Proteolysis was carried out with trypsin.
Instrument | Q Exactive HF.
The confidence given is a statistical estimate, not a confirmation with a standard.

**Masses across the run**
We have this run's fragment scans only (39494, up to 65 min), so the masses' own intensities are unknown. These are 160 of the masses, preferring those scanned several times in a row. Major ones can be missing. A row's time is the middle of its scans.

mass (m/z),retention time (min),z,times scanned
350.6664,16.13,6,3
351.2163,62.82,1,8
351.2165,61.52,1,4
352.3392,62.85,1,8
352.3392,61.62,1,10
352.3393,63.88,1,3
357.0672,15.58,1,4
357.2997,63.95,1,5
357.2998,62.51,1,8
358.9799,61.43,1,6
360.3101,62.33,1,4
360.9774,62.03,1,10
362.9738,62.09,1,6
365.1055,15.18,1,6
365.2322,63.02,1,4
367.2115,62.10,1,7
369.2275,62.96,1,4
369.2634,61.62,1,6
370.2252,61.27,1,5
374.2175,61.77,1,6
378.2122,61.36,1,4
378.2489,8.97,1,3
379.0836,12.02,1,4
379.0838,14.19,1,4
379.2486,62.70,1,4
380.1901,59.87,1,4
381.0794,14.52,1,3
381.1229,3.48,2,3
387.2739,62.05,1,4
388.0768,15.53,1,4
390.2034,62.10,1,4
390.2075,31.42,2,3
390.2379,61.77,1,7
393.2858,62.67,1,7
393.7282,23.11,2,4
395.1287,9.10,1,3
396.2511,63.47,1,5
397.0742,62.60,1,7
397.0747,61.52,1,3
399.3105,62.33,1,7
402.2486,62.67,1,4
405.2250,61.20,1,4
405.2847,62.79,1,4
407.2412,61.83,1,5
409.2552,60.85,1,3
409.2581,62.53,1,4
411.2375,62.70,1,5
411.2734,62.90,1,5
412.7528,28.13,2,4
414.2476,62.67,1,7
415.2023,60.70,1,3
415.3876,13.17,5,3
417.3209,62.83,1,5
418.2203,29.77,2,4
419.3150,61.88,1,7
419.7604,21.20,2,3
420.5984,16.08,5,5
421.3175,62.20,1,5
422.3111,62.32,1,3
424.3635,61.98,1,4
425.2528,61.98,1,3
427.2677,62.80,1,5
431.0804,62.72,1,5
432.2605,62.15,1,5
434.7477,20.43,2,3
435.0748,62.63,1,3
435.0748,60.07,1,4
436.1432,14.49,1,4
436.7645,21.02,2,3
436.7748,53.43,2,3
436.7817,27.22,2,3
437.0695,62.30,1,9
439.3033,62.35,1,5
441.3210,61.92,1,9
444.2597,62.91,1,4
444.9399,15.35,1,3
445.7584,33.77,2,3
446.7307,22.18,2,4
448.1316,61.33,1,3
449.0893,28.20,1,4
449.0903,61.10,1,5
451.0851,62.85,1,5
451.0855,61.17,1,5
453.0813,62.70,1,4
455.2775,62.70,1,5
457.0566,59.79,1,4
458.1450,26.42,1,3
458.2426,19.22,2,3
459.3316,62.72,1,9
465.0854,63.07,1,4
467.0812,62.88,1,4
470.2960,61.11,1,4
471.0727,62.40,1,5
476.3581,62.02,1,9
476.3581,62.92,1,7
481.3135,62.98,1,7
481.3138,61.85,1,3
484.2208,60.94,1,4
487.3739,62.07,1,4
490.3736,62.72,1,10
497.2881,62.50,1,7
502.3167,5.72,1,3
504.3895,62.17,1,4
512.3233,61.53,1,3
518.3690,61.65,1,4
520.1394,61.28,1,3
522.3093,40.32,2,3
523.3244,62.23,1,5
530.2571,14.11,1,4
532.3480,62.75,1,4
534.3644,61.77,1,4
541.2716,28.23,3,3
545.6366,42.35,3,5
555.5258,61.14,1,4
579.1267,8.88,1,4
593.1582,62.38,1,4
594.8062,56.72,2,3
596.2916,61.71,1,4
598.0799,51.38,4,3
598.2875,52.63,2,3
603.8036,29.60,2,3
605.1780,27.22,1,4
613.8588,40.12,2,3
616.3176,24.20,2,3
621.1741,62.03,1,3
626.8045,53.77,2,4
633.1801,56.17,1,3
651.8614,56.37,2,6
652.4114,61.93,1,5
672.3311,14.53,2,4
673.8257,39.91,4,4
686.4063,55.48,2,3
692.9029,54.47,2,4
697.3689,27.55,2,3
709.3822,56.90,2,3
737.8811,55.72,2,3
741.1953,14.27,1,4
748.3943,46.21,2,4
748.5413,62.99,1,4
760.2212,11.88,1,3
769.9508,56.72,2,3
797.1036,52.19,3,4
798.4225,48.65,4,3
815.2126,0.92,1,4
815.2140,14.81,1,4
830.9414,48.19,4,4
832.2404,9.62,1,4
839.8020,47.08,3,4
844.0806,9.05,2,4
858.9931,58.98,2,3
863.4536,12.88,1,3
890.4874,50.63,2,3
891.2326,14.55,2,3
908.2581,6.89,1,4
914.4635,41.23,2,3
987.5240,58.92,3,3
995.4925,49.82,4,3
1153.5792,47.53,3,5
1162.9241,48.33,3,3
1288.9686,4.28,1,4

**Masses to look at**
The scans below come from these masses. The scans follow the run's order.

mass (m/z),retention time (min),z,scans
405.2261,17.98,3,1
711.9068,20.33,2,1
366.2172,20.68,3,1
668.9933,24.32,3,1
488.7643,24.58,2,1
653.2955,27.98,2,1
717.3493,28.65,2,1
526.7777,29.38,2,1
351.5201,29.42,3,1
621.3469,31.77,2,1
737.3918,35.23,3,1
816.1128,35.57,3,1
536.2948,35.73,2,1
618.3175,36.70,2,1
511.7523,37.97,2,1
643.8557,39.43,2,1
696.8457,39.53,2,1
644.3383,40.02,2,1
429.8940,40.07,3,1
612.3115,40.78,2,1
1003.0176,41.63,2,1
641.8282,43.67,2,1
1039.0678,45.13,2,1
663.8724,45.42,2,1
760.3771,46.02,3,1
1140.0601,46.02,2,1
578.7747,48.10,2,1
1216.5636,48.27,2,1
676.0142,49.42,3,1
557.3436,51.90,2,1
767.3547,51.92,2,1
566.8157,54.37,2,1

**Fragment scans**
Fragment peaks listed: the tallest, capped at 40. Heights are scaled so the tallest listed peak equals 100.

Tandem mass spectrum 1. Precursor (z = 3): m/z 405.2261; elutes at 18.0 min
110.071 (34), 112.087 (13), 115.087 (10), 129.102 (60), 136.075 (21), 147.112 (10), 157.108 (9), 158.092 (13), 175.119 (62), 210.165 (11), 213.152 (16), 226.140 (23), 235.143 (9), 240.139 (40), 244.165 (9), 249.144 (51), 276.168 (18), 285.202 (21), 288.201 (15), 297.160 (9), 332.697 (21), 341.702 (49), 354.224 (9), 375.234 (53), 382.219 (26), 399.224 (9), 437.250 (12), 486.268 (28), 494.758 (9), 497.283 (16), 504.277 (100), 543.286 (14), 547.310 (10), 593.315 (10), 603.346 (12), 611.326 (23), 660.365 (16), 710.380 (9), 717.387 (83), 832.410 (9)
Likeliest peptide: RKPN[+0.9840]GGVESLR, probability 98%
Matched peaks: immonium R-NH3 = 112.09 | y1-H2O+ = 157.11 | y1-NH3+ = 158.09 | y1+ = 175.12 | b4-H2O++ = 240.14 | b4++ = 249.14 | b2+ = 285.20 | y2+ = 288.20 | b6-H2O++ = 297.16 | y3+ = 375.23 | parent-H2O+++ = 399.22 | y4-H2O+ = 486.27 | b4+ = 497.28 | y4+ = 504.28 | b6-H2O+ = 593.32 | y5+ = 603.35 | b6+ = 611.33 | y6+ = 660.37 | y7+ = 717.39 | y8+ = 832.41

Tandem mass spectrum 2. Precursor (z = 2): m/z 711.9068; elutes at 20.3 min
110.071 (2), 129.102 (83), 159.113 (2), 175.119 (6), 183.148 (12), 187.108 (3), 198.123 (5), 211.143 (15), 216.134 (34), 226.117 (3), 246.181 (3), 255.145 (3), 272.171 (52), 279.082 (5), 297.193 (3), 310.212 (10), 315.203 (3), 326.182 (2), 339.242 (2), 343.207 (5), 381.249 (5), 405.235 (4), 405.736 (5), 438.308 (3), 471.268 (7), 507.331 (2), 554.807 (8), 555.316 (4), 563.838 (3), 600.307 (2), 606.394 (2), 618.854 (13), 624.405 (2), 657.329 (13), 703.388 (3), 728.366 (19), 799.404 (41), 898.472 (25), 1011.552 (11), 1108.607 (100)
Likeliest peptide: VSKPLVAAGEQPAR, probability 98%
Matched peaks: a2+ = 159.11 | y1+ = 175.12 | int. PL-CO = 183.15 | b2+ = 187.11 | int. QP-CO = 198.12 | int. PL = 211.14 | int. SK = 216.13 | int. QP = 226.12 | b3-H2O+ = 297.19 | int. PLV = 310.21 | b3+ = 315.20 | y3-NH3+ = 326.18 | y3+ = 343.21 | int. PLVA = 381.25 | int. KPLV = 438.31 | y4+ = 471.27 | b5-H2O+ = 507.33 | y11++ = 554.81 | y5+ = 600.31 | b6-H2O+ = 606.39 | y12++ = 618.85 | b6+ = 624.41 | y6+ = 657.33 | parent-NH3++ = 703.39 | y7+ = 728.37 | y8+ = 799.40 | y9+ = 898.47 | y10+ = 1011.55 | y11+ = 1108.61

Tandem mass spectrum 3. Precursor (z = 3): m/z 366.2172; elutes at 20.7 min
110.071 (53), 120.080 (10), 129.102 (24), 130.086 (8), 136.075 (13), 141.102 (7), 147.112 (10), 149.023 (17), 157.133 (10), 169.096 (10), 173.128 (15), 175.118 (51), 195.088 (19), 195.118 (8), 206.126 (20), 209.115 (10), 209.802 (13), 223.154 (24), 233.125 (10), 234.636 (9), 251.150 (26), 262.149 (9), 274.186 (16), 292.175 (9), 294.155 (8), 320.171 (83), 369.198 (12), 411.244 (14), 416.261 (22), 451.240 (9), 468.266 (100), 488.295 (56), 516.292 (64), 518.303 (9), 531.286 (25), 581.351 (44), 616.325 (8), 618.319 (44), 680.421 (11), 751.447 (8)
Likeliest peptide: RYPVIGHVR, probability 99%
Matched peaks: immonium H = 110.07 | immonium Y = 136.08 | y1+ = 175.12 | int. GH = 195.09 | y3++ = 206.13 | b3++ = 209.12 | y4++ = 234.64 | y2+ = 274.19 | a2+ = 292.18 | int. GHV = 294.16 | b2+ = 320.17 | y3+ = 411.24 | y4-NH3+ = 451.24 | y4+ = 468.27 | a4+ = 488.30 | b4+ = 516.29 | y5+ = 581.35 | y6+ = 680.42

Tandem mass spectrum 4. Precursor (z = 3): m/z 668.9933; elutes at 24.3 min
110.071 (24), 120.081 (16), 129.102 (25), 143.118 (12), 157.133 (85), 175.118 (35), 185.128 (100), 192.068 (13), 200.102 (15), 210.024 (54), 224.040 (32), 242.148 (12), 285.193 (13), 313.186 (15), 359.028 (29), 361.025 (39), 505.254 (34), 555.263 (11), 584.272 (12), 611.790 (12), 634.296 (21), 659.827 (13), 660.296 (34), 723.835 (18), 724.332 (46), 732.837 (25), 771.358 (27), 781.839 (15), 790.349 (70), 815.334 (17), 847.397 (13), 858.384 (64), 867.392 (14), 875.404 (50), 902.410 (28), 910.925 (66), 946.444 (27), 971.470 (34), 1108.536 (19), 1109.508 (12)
Likeliest peptide: LAAGLDQNNHLSHEAMQR, probability 99%
Matched peaks: immonium H = 110.07 | a2+ = 157.13 | y1+ = 175.12 | b2+ = 185.13 | int. AAG = 200.10 | int. AGL = 242.15 | a4+ = 285.19 | b4+ = 313.19 | y4+ = 505.25 | y10++ = 611.79 | y5+ = 634.30 | y11-NH3++ = 660.30 | y12-H2O++ = 723.84 | y12-NH3++ = 724.33 | y12++ = 732.84 | y6+ = 771.36 | y13-NH3++ = 781.84 | y13++ = 790.35 | y7+ = 858.38 | y15++ = 875.40 | y16-NH3++ = 902.41 | y16++ = 910.93 | y17++ = 946.44 | y8+ = 971.47 | y9+ = 1108.54

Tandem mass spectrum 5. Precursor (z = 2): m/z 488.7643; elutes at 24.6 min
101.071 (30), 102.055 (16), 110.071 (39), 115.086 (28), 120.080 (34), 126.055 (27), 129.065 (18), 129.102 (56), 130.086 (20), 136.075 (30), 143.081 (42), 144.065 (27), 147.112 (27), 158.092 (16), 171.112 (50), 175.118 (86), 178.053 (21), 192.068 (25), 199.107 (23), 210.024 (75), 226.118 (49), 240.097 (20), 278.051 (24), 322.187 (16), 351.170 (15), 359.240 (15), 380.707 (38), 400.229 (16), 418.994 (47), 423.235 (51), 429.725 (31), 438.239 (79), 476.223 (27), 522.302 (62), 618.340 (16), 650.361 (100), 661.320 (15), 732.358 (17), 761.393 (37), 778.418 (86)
Likeliest peptide: TPQQVTFR, probability 99%
Matched peaks: immonium Q = 101.07 | immonium F = 120.08 | y1-NH3+ = 158.09 | a2+ = 171.11 | y1+ = 175.12 | b2+ = 199.11 | int. PQ = 226.12 | y2+ = 322.19 | y6-H2O++ = 380.71 | y3+ = 423.24 | y7-NH3++ = 429.73 | y7++ = 438.24 | y4+ = 522.30 | y5+ = 650.36 | y6-NH3+ = 761.39 | y6+ = 778.42

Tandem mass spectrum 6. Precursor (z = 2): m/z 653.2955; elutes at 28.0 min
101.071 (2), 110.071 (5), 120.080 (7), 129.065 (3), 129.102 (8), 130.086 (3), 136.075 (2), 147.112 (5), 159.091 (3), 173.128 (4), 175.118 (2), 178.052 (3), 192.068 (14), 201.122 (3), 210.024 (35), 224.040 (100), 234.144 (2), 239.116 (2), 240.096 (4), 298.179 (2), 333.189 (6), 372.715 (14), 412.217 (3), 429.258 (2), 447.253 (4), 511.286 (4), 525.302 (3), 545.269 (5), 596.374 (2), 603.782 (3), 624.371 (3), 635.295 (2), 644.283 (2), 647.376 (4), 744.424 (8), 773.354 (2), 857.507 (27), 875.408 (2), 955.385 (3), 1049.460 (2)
Likeliest peptide: QQFENNPDWK, probability 99%
Matched peaks: a1+ = 101.07 | immonium F = 120.08 | y1-H2O+ = 129.10 | y1-NH3+ = 130.09 | y1+ = 147.11 | immonium W = 159.09 | b2-H2O+ = 239.12 | b2-NH3+ = 240.10 | y2+ = 333.19 | y4+ = 545.27 | parent-H2O++ = 644.28 | y6+ = 773.35 | b8-H2O+ = 955.39 | y8+ = 1049.46

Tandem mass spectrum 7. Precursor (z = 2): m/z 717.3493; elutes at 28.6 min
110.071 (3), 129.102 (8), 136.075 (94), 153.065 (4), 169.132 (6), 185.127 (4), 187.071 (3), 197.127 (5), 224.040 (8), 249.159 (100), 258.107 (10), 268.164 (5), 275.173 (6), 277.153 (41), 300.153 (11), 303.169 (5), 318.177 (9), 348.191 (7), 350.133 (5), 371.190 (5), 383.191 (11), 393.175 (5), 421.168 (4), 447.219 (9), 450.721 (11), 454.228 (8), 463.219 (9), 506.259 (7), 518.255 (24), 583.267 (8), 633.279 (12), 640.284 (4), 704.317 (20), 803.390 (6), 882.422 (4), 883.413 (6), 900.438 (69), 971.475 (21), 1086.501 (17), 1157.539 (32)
Likeliest peptide: YLADAPVADAEGNK, probability 99%
Matched peaks: y1-H2O+ = 129.10 | immonium Y = 136.08 | int. PV-CO = 169.13 | int. LA = 185.13 | int. AD = 187.07 | int. PV = 197.13 | a2+ = 249.16 | int. ADA = 258.11 | int. APV = 268.16 | b2+ = 277.15 | int. LAD = 300.15 | y3+ = 318.18 | b3+ = 348.19 | int. LADA = 371.19 | int. DAPV = 383.19 | y4+ = 447.22 | y9++ = 450.72 | int. PVADA = 454.23 | b4+ = 463.22 | y5+ = 518.26 | int. PVADAE = 583.27 | y6+ = 633.28 | y7+ = 704.32 | y8+ = 803.39 | y9-H2O+ = 882.42 | y9-NH3+ = 883.41 | y9+ = 900.44 | y10+ = 971.48 | y11+ = 1086.50 | y12+ = 1157.54

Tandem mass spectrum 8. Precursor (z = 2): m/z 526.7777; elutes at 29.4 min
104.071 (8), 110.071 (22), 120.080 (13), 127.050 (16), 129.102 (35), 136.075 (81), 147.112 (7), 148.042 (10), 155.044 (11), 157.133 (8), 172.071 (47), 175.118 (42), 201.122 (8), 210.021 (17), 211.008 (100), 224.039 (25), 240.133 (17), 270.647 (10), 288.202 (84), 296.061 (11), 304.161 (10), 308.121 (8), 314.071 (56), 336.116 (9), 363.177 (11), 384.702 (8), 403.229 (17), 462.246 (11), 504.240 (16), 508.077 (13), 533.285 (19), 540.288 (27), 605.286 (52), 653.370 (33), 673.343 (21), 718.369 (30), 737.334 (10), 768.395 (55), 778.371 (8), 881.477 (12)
Likeliest peptide: GNIDLHDLR, probability 99%
Matched peaks: immonium H = 110.07 | b2-NH3+ = 155.04 | b2+ = 172.07 | y1+ = 175.12 | y4++ = 270.65 | y2+ = 288.20 | y6++ = 384.70 | y3+ = 403.23 | y4+ = 540.29 | y5+ = 653.37 | y6+ = 768.40 | y7+ = 881.48

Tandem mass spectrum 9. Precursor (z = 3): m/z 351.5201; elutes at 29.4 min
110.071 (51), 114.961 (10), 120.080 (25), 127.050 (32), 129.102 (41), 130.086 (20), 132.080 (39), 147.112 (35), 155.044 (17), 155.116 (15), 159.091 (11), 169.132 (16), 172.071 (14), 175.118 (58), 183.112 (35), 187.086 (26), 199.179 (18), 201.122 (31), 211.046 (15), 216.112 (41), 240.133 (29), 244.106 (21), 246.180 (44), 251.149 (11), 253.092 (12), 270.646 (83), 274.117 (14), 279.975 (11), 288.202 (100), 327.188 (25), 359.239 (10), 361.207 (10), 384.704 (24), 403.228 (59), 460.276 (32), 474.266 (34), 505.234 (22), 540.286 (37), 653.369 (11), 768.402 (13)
The same neutral mass as scan 8, at another charge and at about the same time. Shared peaks include scan 8's y1+, y2+, y3+, y4+, y4++, y5+, y6+ and y6++.
Likeliest peptide: GNIDLHDLR, probability 99%
Matched peaks: immonium H = 110.07 | b2-NH3+ = 155.04 | b2+ = 172.07 | y1+ = 175.12 | int. LH = 251.15 | int. HD = 253.09 | y4++ = 270.65 | y2+ = 288.20 | y5++ = 327.19 | y6++ = 384.70 | y3+ = 403.23 | y4+ = 540.29 | y5+ = 653.37 | y6+ = 768.40

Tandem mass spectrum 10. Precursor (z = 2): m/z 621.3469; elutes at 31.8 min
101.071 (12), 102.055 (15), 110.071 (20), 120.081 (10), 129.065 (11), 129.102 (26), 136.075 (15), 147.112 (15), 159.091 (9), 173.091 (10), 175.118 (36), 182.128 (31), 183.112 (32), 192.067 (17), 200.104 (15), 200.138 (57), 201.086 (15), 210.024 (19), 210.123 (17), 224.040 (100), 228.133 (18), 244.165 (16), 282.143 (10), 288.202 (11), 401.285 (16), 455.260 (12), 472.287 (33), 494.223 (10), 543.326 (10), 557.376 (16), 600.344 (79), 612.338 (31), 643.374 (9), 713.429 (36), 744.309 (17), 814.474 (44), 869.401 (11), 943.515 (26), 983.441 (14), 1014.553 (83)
Likeliest peptide: QVAETLGAPLSR, probability 99%
Matched peaks: a1+ = 101.07 | immonium E = 102.06 | int. GA = 129.07 | int. AE-CO = 173.09 | y1+ = 175.12 | a2+ = 200.14 | int. AE = 201.09 | b2-H2O+ = 210.12 | b2+ = 228.13 | b3-NH3+ = 282.14 | y4-NH3+ = 455.26 | y4+ = 472.29 | y5+ = 543.33 | y6+ = 600.34 | parent-H2O++ = 612.34 | y7+ = 713.43 | y8+ = 814.47 | y9+ = 943.52 | y10+ = 1014.55

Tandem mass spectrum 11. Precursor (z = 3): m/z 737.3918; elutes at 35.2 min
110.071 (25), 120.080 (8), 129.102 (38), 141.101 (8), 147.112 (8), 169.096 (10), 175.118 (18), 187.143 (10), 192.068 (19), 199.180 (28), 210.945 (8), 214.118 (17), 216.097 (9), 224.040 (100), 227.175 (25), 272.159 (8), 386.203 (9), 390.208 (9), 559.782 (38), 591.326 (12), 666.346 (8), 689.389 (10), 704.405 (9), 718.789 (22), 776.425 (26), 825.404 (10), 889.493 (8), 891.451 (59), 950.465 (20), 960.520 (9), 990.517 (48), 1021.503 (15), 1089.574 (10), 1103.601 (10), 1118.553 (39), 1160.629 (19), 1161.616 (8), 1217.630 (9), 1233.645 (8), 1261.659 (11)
Likeliest peptide: TIHDAVEVKQEANALTFAPR, probability 90%
Matched peaks: immonium H = 110.07 | immonium F = 120.08 | y1+ = 175.12 | a2+ = 187.14 | y5+ = 591.33 | y6+ = 704.41 | y8+ = 889.49 | y9+ = 960.52 | y10+ = 1089.57 | b10-H2O+ = 1103.60 | y11+ = 1217.63

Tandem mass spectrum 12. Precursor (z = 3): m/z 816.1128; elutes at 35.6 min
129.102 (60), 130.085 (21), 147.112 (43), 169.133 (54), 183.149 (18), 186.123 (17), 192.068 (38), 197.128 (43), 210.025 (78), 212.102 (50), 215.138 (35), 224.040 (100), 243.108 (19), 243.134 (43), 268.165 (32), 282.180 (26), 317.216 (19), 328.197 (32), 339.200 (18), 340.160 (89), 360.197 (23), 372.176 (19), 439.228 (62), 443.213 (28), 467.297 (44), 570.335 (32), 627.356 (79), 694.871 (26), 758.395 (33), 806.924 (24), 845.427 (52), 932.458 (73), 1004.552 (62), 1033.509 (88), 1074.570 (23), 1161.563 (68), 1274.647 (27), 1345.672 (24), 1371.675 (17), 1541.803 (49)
Likeliest peptide: VPNQPLAGKPVAIQTSSMGPIGGAR, probability 99%
Matched peaks: a2+ = 169.13 | int. GK = 186.12 | b2+ = 197.13 | int. PN = 212.10 | int. NQ = 243.11 | int. PVA = 268.17 | int. PLA = 282.18 | int. QPL = 339.20 | int. PNQ = 340.16 | y4+ = 360.20 | b4+ = 439.23 | int. PLAGK = 467.30 | y6+ = 570.34 | y7+ = 627.36 | y8+ = 758.40 | y9+ = 845.43 | y10+ = 932.46 | y21++ = 1004.55 | y11+ = 1033.51 | y12+ = 1161.56 | y13+ = 1274.65 | y14+ = 1345.67 | y16+ = 1541.80

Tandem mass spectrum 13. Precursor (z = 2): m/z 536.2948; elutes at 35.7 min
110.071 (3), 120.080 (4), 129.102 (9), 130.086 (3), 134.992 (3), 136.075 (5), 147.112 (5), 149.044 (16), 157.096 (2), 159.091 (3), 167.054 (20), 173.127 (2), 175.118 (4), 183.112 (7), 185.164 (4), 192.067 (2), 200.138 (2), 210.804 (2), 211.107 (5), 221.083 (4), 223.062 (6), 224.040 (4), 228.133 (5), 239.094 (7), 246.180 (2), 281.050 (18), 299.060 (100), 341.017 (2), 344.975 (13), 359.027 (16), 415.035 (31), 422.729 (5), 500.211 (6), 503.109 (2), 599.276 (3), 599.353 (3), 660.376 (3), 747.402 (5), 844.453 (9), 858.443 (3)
Likeliest peptide: LNPSWEVVK, probability 90%
Matched peaks: y1-H2O+ = 129.10 | y1-NH3+ = 130.09 | y1+ = 147.11 | immonium W = 159.09 | a2+ = 200.14 | b2-NH3+ = 211.11 | b2+ = 228.13 | y2+ = 246.18 | y7++ = 422.73 | y6+ = 747.40 | y7+ = 844.45

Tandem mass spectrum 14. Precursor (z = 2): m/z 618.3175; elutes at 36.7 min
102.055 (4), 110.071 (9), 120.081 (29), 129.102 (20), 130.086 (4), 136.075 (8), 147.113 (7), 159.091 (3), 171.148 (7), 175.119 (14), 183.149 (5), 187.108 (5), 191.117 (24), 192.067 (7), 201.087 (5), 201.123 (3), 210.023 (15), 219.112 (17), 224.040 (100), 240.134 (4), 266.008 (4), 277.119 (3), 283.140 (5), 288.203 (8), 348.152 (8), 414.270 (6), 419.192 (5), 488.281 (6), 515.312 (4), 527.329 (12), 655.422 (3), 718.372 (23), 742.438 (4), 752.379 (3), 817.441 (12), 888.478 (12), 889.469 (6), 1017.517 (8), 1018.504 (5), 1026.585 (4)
Likeliest peptide: AFEAVTEAELR, probability 99%
Matched peaks: immonium E = 102.06 | immonium F = 120.08 | y1+ = 175.12 | a2+ = 191.12 | b2+ = 219.11 | y2+ = 288.20 | b3+ = 348.15 | b4+ = 419.19 | y4+ = 488.28 | y6+ = 718.37 | y7+ = 817.44 | y8+ = 888.48 | y9+ = 1017.52

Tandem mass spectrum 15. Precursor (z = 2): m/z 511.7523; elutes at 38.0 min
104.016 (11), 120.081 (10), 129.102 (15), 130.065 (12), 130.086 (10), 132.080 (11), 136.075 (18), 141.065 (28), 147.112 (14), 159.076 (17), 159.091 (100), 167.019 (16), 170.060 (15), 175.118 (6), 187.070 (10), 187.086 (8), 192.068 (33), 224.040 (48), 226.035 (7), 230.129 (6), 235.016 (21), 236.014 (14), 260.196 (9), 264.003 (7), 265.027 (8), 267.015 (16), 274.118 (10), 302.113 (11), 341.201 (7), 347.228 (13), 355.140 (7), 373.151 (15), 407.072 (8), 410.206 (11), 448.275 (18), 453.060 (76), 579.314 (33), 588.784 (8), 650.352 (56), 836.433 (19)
Likeliest peptide: ADWAMTSLK, probability 99%
Matched peaks: y1-H2O+ = 129.10 | y1-NH3+ = 130.09 | y1+ = 147.11 | a2+ = 159.08 | immonium W = 159.09 | b2+ = 187.07 | y2+ = 260.20 | int. DW-CO = 274.12 | int. DW = 302.11 | y3+ = 347.23 | b3-H2O+ = 355.14 | b3+ = 373.15 | y7-NH3++ = 410.21 | y4+ = 448.28 | y5+ = 579.31 | y6+ = 650.35 | y7+ = 836.43

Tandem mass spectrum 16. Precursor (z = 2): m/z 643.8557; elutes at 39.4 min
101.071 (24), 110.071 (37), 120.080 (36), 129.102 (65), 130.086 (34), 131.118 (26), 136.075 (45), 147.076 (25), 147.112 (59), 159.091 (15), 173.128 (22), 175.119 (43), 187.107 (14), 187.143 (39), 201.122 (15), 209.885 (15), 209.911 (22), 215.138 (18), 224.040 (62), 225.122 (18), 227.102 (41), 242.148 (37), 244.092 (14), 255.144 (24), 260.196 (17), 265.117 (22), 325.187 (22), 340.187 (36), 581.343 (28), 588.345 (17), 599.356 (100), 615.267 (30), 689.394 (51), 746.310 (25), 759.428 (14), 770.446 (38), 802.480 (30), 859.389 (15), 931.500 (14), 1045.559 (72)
Likeliest peptide: LQNELTSLVNR, probability 95% or LQNEITSLVNR, probability 5%
Matched peaks (top candidate): immonium Q = 101.07 | y1+ = 175.12 | b2-NH3+ = 225.12 | b2+ = 242.15 | y5+ = 588.35 | y6+ = 689.39 | y7+ = 802.48 | y9+ = 1045.56

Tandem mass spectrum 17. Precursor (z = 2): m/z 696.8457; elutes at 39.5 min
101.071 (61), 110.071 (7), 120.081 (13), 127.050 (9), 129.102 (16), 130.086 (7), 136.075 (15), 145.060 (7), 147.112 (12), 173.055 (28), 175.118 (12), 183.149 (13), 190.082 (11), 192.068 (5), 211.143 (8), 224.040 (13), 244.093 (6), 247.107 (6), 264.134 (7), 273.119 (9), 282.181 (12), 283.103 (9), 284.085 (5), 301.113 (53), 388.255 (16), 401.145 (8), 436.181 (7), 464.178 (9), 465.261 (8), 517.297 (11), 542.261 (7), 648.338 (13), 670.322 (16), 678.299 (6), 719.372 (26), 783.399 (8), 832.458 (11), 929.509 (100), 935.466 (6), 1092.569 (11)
Likeliest peptide: GDQYPIAMEGALK, probability 99%
Matched peaks: immonium Q = 101.07 | y1-H2O+ = 129.10 | y1-NH3+ = 130.09 | immonium Y = 136.08 | a2+ = 145.06 | y1+ = 147.11 | b2+ = 173.06 | int. PI-CO = 183.15 | int. PI = 211.14 | int. DQ = 244.09 | a3+ = 273.12 | int. PIA = 282.18 | b3-H2O+ = 283.10 | b3-NH3+ = 284.09 | b3+ = 301.11 | y4+ = 388.26 | a4+ = 436.18 | b4+ = 464.18 | y9++ = 465.26 | y5+ = 517.30 | int. PIAME = 542.26 | y6+ = 648.34 | y7+ = 719.37 | y8+ = 832.46 | y9+ = 929.51 | y10+ = 1092.57

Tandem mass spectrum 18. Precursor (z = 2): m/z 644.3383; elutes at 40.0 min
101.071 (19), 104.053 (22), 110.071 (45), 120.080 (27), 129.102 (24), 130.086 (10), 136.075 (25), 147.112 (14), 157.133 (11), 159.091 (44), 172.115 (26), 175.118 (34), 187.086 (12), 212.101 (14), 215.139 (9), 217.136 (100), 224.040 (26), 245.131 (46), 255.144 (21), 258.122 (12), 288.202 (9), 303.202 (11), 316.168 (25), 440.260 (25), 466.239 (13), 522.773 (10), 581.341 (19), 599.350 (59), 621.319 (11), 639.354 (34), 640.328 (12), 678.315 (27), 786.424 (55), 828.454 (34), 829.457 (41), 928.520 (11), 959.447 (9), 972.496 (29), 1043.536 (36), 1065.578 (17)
Likeliest peptide: MLAWFAQHGVK, probability 99%
Matched peaks: immonium Q = 101.07 | immonium M = 104.05 | immonium H = 110.07 | immonium F = 120.08 | y1-H2O+ = 129.10 | y1-NH3+ = 130.09 | y1+ = 147.11 | immonium W = 159.09 | a2+ = 217.14 | b2+ = 245.13 | int. AW = 258.12 | y3+ = 303.20 | b3+ = 316.17 | y4+ = 440.26 | y6+ = 639.35 | y7+ = 786.42 | y8+ = 972.50 | y9+ = 1043.54

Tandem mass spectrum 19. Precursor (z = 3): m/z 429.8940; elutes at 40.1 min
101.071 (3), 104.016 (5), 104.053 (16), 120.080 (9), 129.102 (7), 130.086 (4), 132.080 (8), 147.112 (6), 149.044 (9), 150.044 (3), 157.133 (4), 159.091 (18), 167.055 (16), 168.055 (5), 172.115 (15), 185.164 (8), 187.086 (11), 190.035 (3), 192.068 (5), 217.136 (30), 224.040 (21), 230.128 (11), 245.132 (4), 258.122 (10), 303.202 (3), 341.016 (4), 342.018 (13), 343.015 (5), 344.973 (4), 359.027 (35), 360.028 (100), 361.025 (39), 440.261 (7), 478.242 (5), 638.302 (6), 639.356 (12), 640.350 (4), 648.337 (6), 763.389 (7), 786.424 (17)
The same neutral mass as scan 18, in a different charge state and at about the same time. Recurring here: scan 18's b2+, y1+, y3+, y4+, y6+ and y7+.
Likeliest peptide: MLAWFAQHGVK, probability 99%
Matched peaks: immonium Q = 101.07 | immonium M = 104.05 | immonium F = 120.08 | y1-H2O+ = 129.10 | y1-NH3+ = 130.09 | y1+ = 147.11 | immonium W = 159.09 | a2+ = 217.14 | b2+ = 245.13 | y3+ = 303.20 | y4+ = 440.26 | y8-NH3++ = 478.24 | y6+ = 639.36 | y7+ = 786.42

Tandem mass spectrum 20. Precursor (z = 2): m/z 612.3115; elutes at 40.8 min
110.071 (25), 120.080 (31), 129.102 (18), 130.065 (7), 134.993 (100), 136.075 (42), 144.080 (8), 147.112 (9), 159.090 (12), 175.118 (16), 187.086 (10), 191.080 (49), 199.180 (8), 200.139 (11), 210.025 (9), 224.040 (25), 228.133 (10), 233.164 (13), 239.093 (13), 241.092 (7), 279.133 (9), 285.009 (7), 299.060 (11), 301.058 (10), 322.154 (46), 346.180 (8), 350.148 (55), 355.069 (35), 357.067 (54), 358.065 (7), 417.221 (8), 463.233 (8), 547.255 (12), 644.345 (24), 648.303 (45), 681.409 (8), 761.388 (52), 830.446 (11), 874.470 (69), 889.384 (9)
Likeliest peptide: YWLITNSNGR, probability 99%
Matched peaks: immonium Y = 136.08 | immonium W = 159.09 | y1+ = 175.12 | a2+ = 322.15 | y3+ = 346.18 | b2+ = 350.15 | b3+ = 463.23 | y5+ = 547.26 | y6+ = 648.30 | y7+ = 761.39 | y8+ = 874.47

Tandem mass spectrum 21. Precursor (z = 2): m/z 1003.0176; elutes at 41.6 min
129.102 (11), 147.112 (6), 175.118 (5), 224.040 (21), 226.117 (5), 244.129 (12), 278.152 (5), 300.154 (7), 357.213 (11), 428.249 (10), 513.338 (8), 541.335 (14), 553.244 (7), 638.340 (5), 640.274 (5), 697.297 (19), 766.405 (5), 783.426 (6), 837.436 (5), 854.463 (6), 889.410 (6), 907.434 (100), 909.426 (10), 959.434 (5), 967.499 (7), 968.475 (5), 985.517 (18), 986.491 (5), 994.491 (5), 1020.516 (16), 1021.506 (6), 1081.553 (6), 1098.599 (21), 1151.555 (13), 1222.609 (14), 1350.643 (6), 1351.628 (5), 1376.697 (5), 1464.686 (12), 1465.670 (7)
Likeliest peptide: KDLALNQAMIPLGSC[+71.0371]TMK, probability 90%
Matched peaks: y1-H2O+ = 129.10 | y1+ = 147.11 | b2-H2O+ = 226.12 | b2+ = 244.13 | y2+ = 278.15 | int. DLA = 300.15 | b3+ = 357.21 | b4+ = 428.25 | a5+ = 513.34 | b5+ = 541.34 | y4+ = 553.24 | b6-NH3+ = 638.34 | y5+ = 640.27 | y6+ = 697.30 | b7-NH3+ = 766.41 | b7+ = 783.43 | b8-NH3+ = 837.44 | b8+ = 854.46 | y8-H2O+ = 889.41 | y8+ = 907.43 | b9-H2O+ = 967.50 | b9-NH3+ = 968.48 | b9+ = 985.52 | parent-NH3++ = 994.49 | y9+ = 1020.52 | b10-NH3+ = 1081.55 | b10+ = 1098.60 | y10+ = 1151.56 | y11+ = 1222.61 | y12+ = 1350.64 | y13+ = 1464.69

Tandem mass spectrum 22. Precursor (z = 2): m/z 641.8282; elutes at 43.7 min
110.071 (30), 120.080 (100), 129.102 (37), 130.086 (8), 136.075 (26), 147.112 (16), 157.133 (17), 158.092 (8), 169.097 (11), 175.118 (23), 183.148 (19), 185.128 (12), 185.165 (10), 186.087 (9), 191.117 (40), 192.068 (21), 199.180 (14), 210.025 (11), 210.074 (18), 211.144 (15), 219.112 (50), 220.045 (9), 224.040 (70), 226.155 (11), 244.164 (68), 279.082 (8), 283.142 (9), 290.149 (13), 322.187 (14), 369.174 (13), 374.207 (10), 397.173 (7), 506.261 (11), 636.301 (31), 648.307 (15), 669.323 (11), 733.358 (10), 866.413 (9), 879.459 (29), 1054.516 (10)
Likeliest peptide: FAANPLYFDPK, probability 99%
Matched peaks: immonium F = 120.08 | y1-H2O+ = 129.10 | y1-NH3+ = 130.09 | immonium Y = 136.08 | y1+ = 147.11 | int. AN-CO = 158.09 | int. PL-CO = 183.15 | int. AN = 186.09 | a2+ = 191.12 | int. PL = 211.14 | b2+ = 219.11 | y2-H2O+ = 226.16 | y2+ = 244.16 | b3+ = 290.15 | int. PLY = 374.21 | y4+ = 506.26 | int. PLYFD = 636.30 | y5+ = 669.32 | int. PLYFDP = 733.36 | y7+ = 879.46

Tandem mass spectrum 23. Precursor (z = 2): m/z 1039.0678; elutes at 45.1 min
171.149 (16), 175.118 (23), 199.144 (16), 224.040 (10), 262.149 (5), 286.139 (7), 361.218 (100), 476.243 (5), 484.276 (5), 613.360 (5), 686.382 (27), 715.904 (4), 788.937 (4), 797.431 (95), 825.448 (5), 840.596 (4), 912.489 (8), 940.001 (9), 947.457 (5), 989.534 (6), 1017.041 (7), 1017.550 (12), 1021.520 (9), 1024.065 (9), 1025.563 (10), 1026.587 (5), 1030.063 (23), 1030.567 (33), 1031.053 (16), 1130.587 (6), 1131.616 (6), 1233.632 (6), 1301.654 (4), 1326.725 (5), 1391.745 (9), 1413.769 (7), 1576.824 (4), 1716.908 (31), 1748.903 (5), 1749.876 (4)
Likeliest peptide: VVIGDYSSTILSRPLDVSR, probability 99%
Matched peaks: a2+ = 171.15 | y1+ = 175.12 | b2+ = 199.14 | y2+ = 262.15 | int. IGD = 286.14 | y3+ = 361.22 | y4+ = 476.24 | b5+ = 484.28 | y6+ = 686.38 | y13++ = 715.90 | y14++ = 797.43 | y7-NH3+ = 825.45 | y8-NH3+ = 912.49 | y17++ = 940.00 | y18++ = 989.53 | y9-NH3+ = 1025.56 | parent-H2O++ = 1030.06 | parent-H2O++ isotope = 1030.57 | y12-NH3+ = 1326.73 | b13+ = 1391.75 | y13-NH3+ = 1413.77 | y14-NH3+ = 1576.82 | b16+ = 1716.91

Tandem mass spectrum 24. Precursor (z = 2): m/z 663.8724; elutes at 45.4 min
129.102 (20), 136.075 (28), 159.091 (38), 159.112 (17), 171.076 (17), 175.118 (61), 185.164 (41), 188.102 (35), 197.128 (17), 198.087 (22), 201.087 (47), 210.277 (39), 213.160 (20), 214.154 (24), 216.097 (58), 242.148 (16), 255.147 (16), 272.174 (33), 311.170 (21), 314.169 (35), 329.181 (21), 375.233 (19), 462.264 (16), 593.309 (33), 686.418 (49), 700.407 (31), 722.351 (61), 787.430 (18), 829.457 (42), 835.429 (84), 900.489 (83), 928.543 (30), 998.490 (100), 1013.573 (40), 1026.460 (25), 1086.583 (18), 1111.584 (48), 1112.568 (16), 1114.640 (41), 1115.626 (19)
Likeliest peptide: EALLAEANNIIR, probability 95%
Matched peaks: y1+ = 175.12 | b2+ = 201.09 | b3+ = 314.17 | y6+ = 700.41 | y7+ = 829.46 | y8+ = 900.49 | y9+ = 1013.57

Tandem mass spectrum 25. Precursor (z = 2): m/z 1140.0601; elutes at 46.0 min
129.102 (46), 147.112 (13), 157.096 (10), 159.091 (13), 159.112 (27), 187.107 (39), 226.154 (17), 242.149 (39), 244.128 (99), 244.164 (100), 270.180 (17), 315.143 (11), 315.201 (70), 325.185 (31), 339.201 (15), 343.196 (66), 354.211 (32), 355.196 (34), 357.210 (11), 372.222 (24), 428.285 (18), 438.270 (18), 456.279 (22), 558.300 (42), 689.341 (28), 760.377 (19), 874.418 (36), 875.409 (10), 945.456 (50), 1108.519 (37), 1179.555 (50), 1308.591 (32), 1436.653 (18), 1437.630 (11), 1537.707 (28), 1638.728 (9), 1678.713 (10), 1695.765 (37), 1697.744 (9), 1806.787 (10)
Likeliest peptide: SVGVLQGTTQEAYANAMWQPK, probability 99%
Matched peaks: y1-H2O+ = 129.10 | y1+ = 147.11 | int. VG = 157.10 | immonium W = 159.09 | a2+ = 159.11 | b2+ = 187.11 | y2-H2O+ = 226.15 | int. LQ = 242.15 | b3+ = 244.13 | y2+ = 244.16 | int. GVL = 270.18 | int. WQ = 315.14 | a4+ = 315.20 | b4-H2O+ = 325.19 | b4+ = 343.20 | y3-H2O+ = 354.21 | y3-NH3+ = 355.20 | y3+ = 372.22 | a5+ = 428.29 | b5-H2O+ = 438.27 | b5+ = 456.28 | y4+ = 558.30 | y5+ = 689.34 | y6+ = 760.38 | y7+ = 874.42 | y8+ = 945.46 | y9+ = 1108.52 | y10+ = 1179.56 | y11+ = 1308.59 | y12+ = 1436.65 | y13+ = 1537.71 | y15+ = 1695.77 | y16-NH3+ = 1806.79

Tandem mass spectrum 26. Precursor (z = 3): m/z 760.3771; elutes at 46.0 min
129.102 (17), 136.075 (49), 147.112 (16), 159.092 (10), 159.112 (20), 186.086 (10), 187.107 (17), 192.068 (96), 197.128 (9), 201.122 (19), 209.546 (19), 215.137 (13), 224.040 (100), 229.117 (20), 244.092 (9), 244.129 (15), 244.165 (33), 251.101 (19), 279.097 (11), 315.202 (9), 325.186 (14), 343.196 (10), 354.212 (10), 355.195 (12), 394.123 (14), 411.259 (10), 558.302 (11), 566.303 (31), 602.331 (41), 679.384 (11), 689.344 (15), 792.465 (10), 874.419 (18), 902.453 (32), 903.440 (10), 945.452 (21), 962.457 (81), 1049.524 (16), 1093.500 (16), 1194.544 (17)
The same neutral mass as scan 25, at another charge and at about the same time. Recurring here: scan 25's b3+, b4+, y1+, y2+, y4+, y5+, y7+ and y8+.
Likeliest peptide: SVGVLQGTTQEAYANAMWQPK, probability 90%
Matched peaks: y1-H2O+ = 129.10 | immonium Y = 136.08 | y1+ = 147.11 | immonium W = 159.09 | a2+ = 159.11 | b2+ = 187.11 | b3+ = 244.13 | y2+ = 244.17 | a4+ = 315.20 | b4-H2O+ = 325.19 | b4+ = 343.20 | y3-H2O+ = 354.21 | y3-NH3+ = 355.20 | y4+ = 558.30 | y5+ = 689.34 | y7+ = 874.42 | y8+ = 945.45
Probable co-eluting peptide: DYDFSVLLPAHNK (2+), giving b2+ = 279.10 | b3+ = 394.12 | y5+ = 566.30 | y6+ = 679.38 | y7+ = 792.47

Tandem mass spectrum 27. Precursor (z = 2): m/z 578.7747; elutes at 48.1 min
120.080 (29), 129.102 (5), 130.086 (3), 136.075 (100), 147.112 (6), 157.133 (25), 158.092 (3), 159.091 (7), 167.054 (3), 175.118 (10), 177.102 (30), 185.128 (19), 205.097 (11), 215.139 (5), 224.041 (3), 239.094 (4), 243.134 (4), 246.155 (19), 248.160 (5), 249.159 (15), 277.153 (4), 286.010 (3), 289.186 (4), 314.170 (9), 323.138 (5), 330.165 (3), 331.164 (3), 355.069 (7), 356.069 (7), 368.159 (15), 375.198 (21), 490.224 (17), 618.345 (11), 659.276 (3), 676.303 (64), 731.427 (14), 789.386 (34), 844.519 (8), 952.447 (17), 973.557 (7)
Likeliest peptide: GFYLWDEAR, probability 99%
Matched peaks: immonium F = 120.08 | immonium Y = 136.08 | y1-NH3+ = 158.09 | immonium W = 159.09 | y1+ = 175.12 | a2+ = 177.10 | b2+ = 205.10 | y2+ = 246.16 | int. YL-CO = 249.16 | int. YL = 277.15 | b3+ = 368.16 | y3+ = 375.20 | y4+ = 490.22 | y5-NH3+ = 659.28 | y5+ = 676.30 | y6+ = 789.39 | y7+ = 952.45
Probable co-eluting peptide: ALEIISELAAK (2+), giving y1+ = 147.11 | b2+ = 185.13 | y3+ = 289.19 | b3+ = 314.17 | y6+ = 618.35 | y7+ = 731.43 | y9+ = 973.56

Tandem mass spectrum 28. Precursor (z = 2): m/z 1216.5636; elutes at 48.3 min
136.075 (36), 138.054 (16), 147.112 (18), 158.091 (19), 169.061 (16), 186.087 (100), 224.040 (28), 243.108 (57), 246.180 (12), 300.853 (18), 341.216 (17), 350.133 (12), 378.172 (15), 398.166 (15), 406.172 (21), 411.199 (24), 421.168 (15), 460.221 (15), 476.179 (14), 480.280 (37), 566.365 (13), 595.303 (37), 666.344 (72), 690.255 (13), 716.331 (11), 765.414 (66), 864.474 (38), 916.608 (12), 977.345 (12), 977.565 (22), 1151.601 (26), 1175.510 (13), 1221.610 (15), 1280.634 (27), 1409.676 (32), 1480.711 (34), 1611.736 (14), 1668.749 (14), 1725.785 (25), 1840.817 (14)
Likeliest peptide: NAGYSVDGGMAEEC[+71.0371]IVVADYAVK, probability 90%
Matched peaks: immonium Y = 136.08 | y1+ = 147.11 | a2+ = 158.09 | b2-NH3+ = 169.06 | b2+ = 186.09 | b3+ = 243.11 | y2+ = 246.18 | int. ADY = 350.13 | a4+ = 378.17 | b4+ = 406.17 | int. ADYA = 421.17 | b5-NH3+ = 476.18 | y4+ = 480.28 | y5+ = 595.30 | y6+ = 666.34 | b7-NH3+ = 690.26 | y7+ = 765.41 | y8+ = 864.47 | y9+ = 977.57 | y10+ = 1151.60 | y11+ = 1280.63 | y12+ = 1409.68 | y13+ = 1480.71 | y14+ = 1611.74 | y16+ = 1725.79 | y17+ = 1840.82

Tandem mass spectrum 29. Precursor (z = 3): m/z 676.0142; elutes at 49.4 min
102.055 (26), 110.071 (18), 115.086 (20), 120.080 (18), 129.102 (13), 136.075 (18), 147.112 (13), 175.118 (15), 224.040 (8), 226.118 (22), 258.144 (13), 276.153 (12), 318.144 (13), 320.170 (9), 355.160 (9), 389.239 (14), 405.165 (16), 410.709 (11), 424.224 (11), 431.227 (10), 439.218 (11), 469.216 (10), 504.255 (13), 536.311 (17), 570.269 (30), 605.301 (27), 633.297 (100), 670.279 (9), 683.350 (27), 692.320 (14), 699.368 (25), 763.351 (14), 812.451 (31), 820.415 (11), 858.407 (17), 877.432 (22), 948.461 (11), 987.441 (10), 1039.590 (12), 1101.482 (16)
Likeliest peptide: RYPSEPQENILYFIEK, probability 99%
Matched peaks: immonium E = 102.06 | immonium F = 120.08 | y1-H2O+ = 129.10 | immonium Y = 136.08 | y1+ = 147.11 | int. PQ = 226.12 | y2-H2O+ = 258.14 | y2+ = 276.15 | b2+ = 320.17 | int. EPQ = 355.16 | y3+ = 389.24 | int. LYF = 424.22 | b4+ = 504.26 | a5+ = 605.30 | b5+ = 633.30 | y5+ = 699.37 | y6+ = 812.45 | b7+ = 858.41 | b8+ = 987.44 | b9+ = 1101.48

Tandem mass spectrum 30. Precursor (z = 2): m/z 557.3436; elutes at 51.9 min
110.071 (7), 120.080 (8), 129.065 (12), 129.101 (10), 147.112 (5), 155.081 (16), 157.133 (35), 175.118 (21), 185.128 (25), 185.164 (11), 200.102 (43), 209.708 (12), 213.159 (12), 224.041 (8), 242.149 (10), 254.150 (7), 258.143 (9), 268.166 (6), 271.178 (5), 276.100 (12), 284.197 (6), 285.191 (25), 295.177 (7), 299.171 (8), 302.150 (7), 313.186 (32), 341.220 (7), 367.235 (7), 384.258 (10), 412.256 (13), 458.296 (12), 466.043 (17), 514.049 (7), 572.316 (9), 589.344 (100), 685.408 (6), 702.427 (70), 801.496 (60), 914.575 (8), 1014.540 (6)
Likeliest peptide: AGALVLPGFLR, probability 99%
Matched peaks: immonium F = 120.08 | b2+ = 129.07 | int. PG = 155.08 | int. AL-CO = 157.13 | y1+ = 175.12 | int. AL = 185.13 | int. LV-CO = 185.16 | b3+ = 200.10 | int. LV = 213.16 | int. GAL = 242.15 | int. LPG = 268.17 | y2-NH3+ = 271.18 | int. ALV = 284.20 | a4+ = 285.19 | y5++ = 295.18 | int. PGF = 302.15 | b4+ = 313.19 | int. GALV = 341.22 | int. VLPG = 367.24 | a5+ = 384.26 | b5+ = 412.26 | y5-NH3+ = 572.32 | y5+ = 589.34 | y6+ = 702.43 | y7+ = 801.50 | y8+ = 914.58

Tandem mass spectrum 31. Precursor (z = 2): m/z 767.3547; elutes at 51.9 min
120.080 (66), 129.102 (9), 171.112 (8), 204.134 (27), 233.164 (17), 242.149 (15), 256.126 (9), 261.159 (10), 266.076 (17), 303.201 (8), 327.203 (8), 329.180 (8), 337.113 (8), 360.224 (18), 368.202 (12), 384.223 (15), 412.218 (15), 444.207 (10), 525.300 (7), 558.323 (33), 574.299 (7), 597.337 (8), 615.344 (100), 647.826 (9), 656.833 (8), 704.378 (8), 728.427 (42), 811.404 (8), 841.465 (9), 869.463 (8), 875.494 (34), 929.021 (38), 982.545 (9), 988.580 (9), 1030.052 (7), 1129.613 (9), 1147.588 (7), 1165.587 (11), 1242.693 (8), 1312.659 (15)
Likeliest peptide: no peptide assigned
Seems to contain ions of: AGLSDPNRPIGSFLFLGPTGVGK (3+), giving y2+ = 204.13 | b3+ = 242.15 | y3+ = 303.20 | b4+ = 329.18 | y4+ = 360.22 | b5+ = 444.21 | y6+ = 558.32 | y7+ = 615.34 | y8+ = 728.43 | b8+ = 811.40 | y9+ = 875.49 | y10+ = 988.58 | b13+ = 1312.66

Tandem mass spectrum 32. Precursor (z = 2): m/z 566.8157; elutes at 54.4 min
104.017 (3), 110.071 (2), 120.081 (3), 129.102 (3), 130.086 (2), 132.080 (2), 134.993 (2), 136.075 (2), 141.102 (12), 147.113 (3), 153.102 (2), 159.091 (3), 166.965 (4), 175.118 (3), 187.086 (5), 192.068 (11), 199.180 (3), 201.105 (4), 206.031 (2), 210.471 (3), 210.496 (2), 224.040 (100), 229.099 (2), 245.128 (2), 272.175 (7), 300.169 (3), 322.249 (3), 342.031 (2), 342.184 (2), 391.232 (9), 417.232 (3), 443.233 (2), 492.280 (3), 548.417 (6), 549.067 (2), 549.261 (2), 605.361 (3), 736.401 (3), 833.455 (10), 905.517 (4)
Likeliest peptide: LWPMITPFK, probability 99%
Matched peaks: immonium F = 120.08 | y1-H2O+ = 129.10 | y1-NH3+ = 130.09 | y1+ = 147.11 | immonium W = 159.09 | a2+ = 272.18 | b2+ = 300.17 | int. PMI = 342.18 | y3+ = 391.23 | y7++ = 417.23 | int. PMIT = 443.23 | y4+ = 492.28 | y5+ = 605.36 | y6+ = 736.40 | y7+ = 833.46

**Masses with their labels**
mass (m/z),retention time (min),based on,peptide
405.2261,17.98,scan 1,RKPN[+0.9840]GGVESLR
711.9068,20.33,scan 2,VSKPLVAAGEQPAR
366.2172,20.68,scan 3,RYPVIGHVR
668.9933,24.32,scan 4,LAAGLDQNNHLSHEAMQR
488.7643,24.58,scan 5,TPQQVTFR
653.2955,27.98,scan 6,QQFENNPDWK
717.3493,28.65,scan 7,YLADAPVADAEGNK
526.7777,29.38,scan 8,GNIDLHDLR
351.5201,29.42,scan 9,GNIDLHDLR
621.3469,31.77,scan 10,QVAETLGAPLSR
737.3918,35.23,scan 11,TIHDAVEVKQEANALTFAPR
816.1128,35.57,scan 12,VPNQPLAGKPVAIQTSSMGPIGGAR
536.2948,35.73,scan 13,LNPSWEVVK
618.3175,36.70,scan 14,AFEAVTEAELR
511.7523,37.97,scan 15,ADWAMTSLK
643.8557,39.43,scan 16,LQNELTSLVNR
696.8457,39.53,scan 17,GDQYPIAMEGALK
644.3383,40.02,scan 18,MLAWFAQHGVK
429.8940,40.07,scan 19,MLAWFAQHGVK
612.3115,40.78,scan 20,YWLITNSNGR
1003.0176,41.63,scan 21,KDLALNQAMIPLGSC[+71.0371]TMK
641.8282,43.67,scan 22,FAANPLYFDPK
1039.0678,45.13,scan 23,VVIGDYSSTILSRPLDVSR
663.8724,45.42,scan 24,EALLAEANNIIR
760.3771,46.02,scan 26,SVGVLQGTTQEAYANAMWQPK
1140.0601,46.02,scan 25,SVGVLQGTTQEAYANAMWQPK
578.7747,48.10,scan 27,GFYLWDEAR
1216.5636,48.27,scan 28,NAGYSVDGGMAEEC[+71.0371]IVVADYAVK
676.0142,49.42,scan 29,RYPSEPQENILYFIEK
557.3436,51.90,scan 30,AGALVLPGFLR
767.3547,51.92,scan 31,no label
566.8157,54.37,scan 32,LWPMITPFK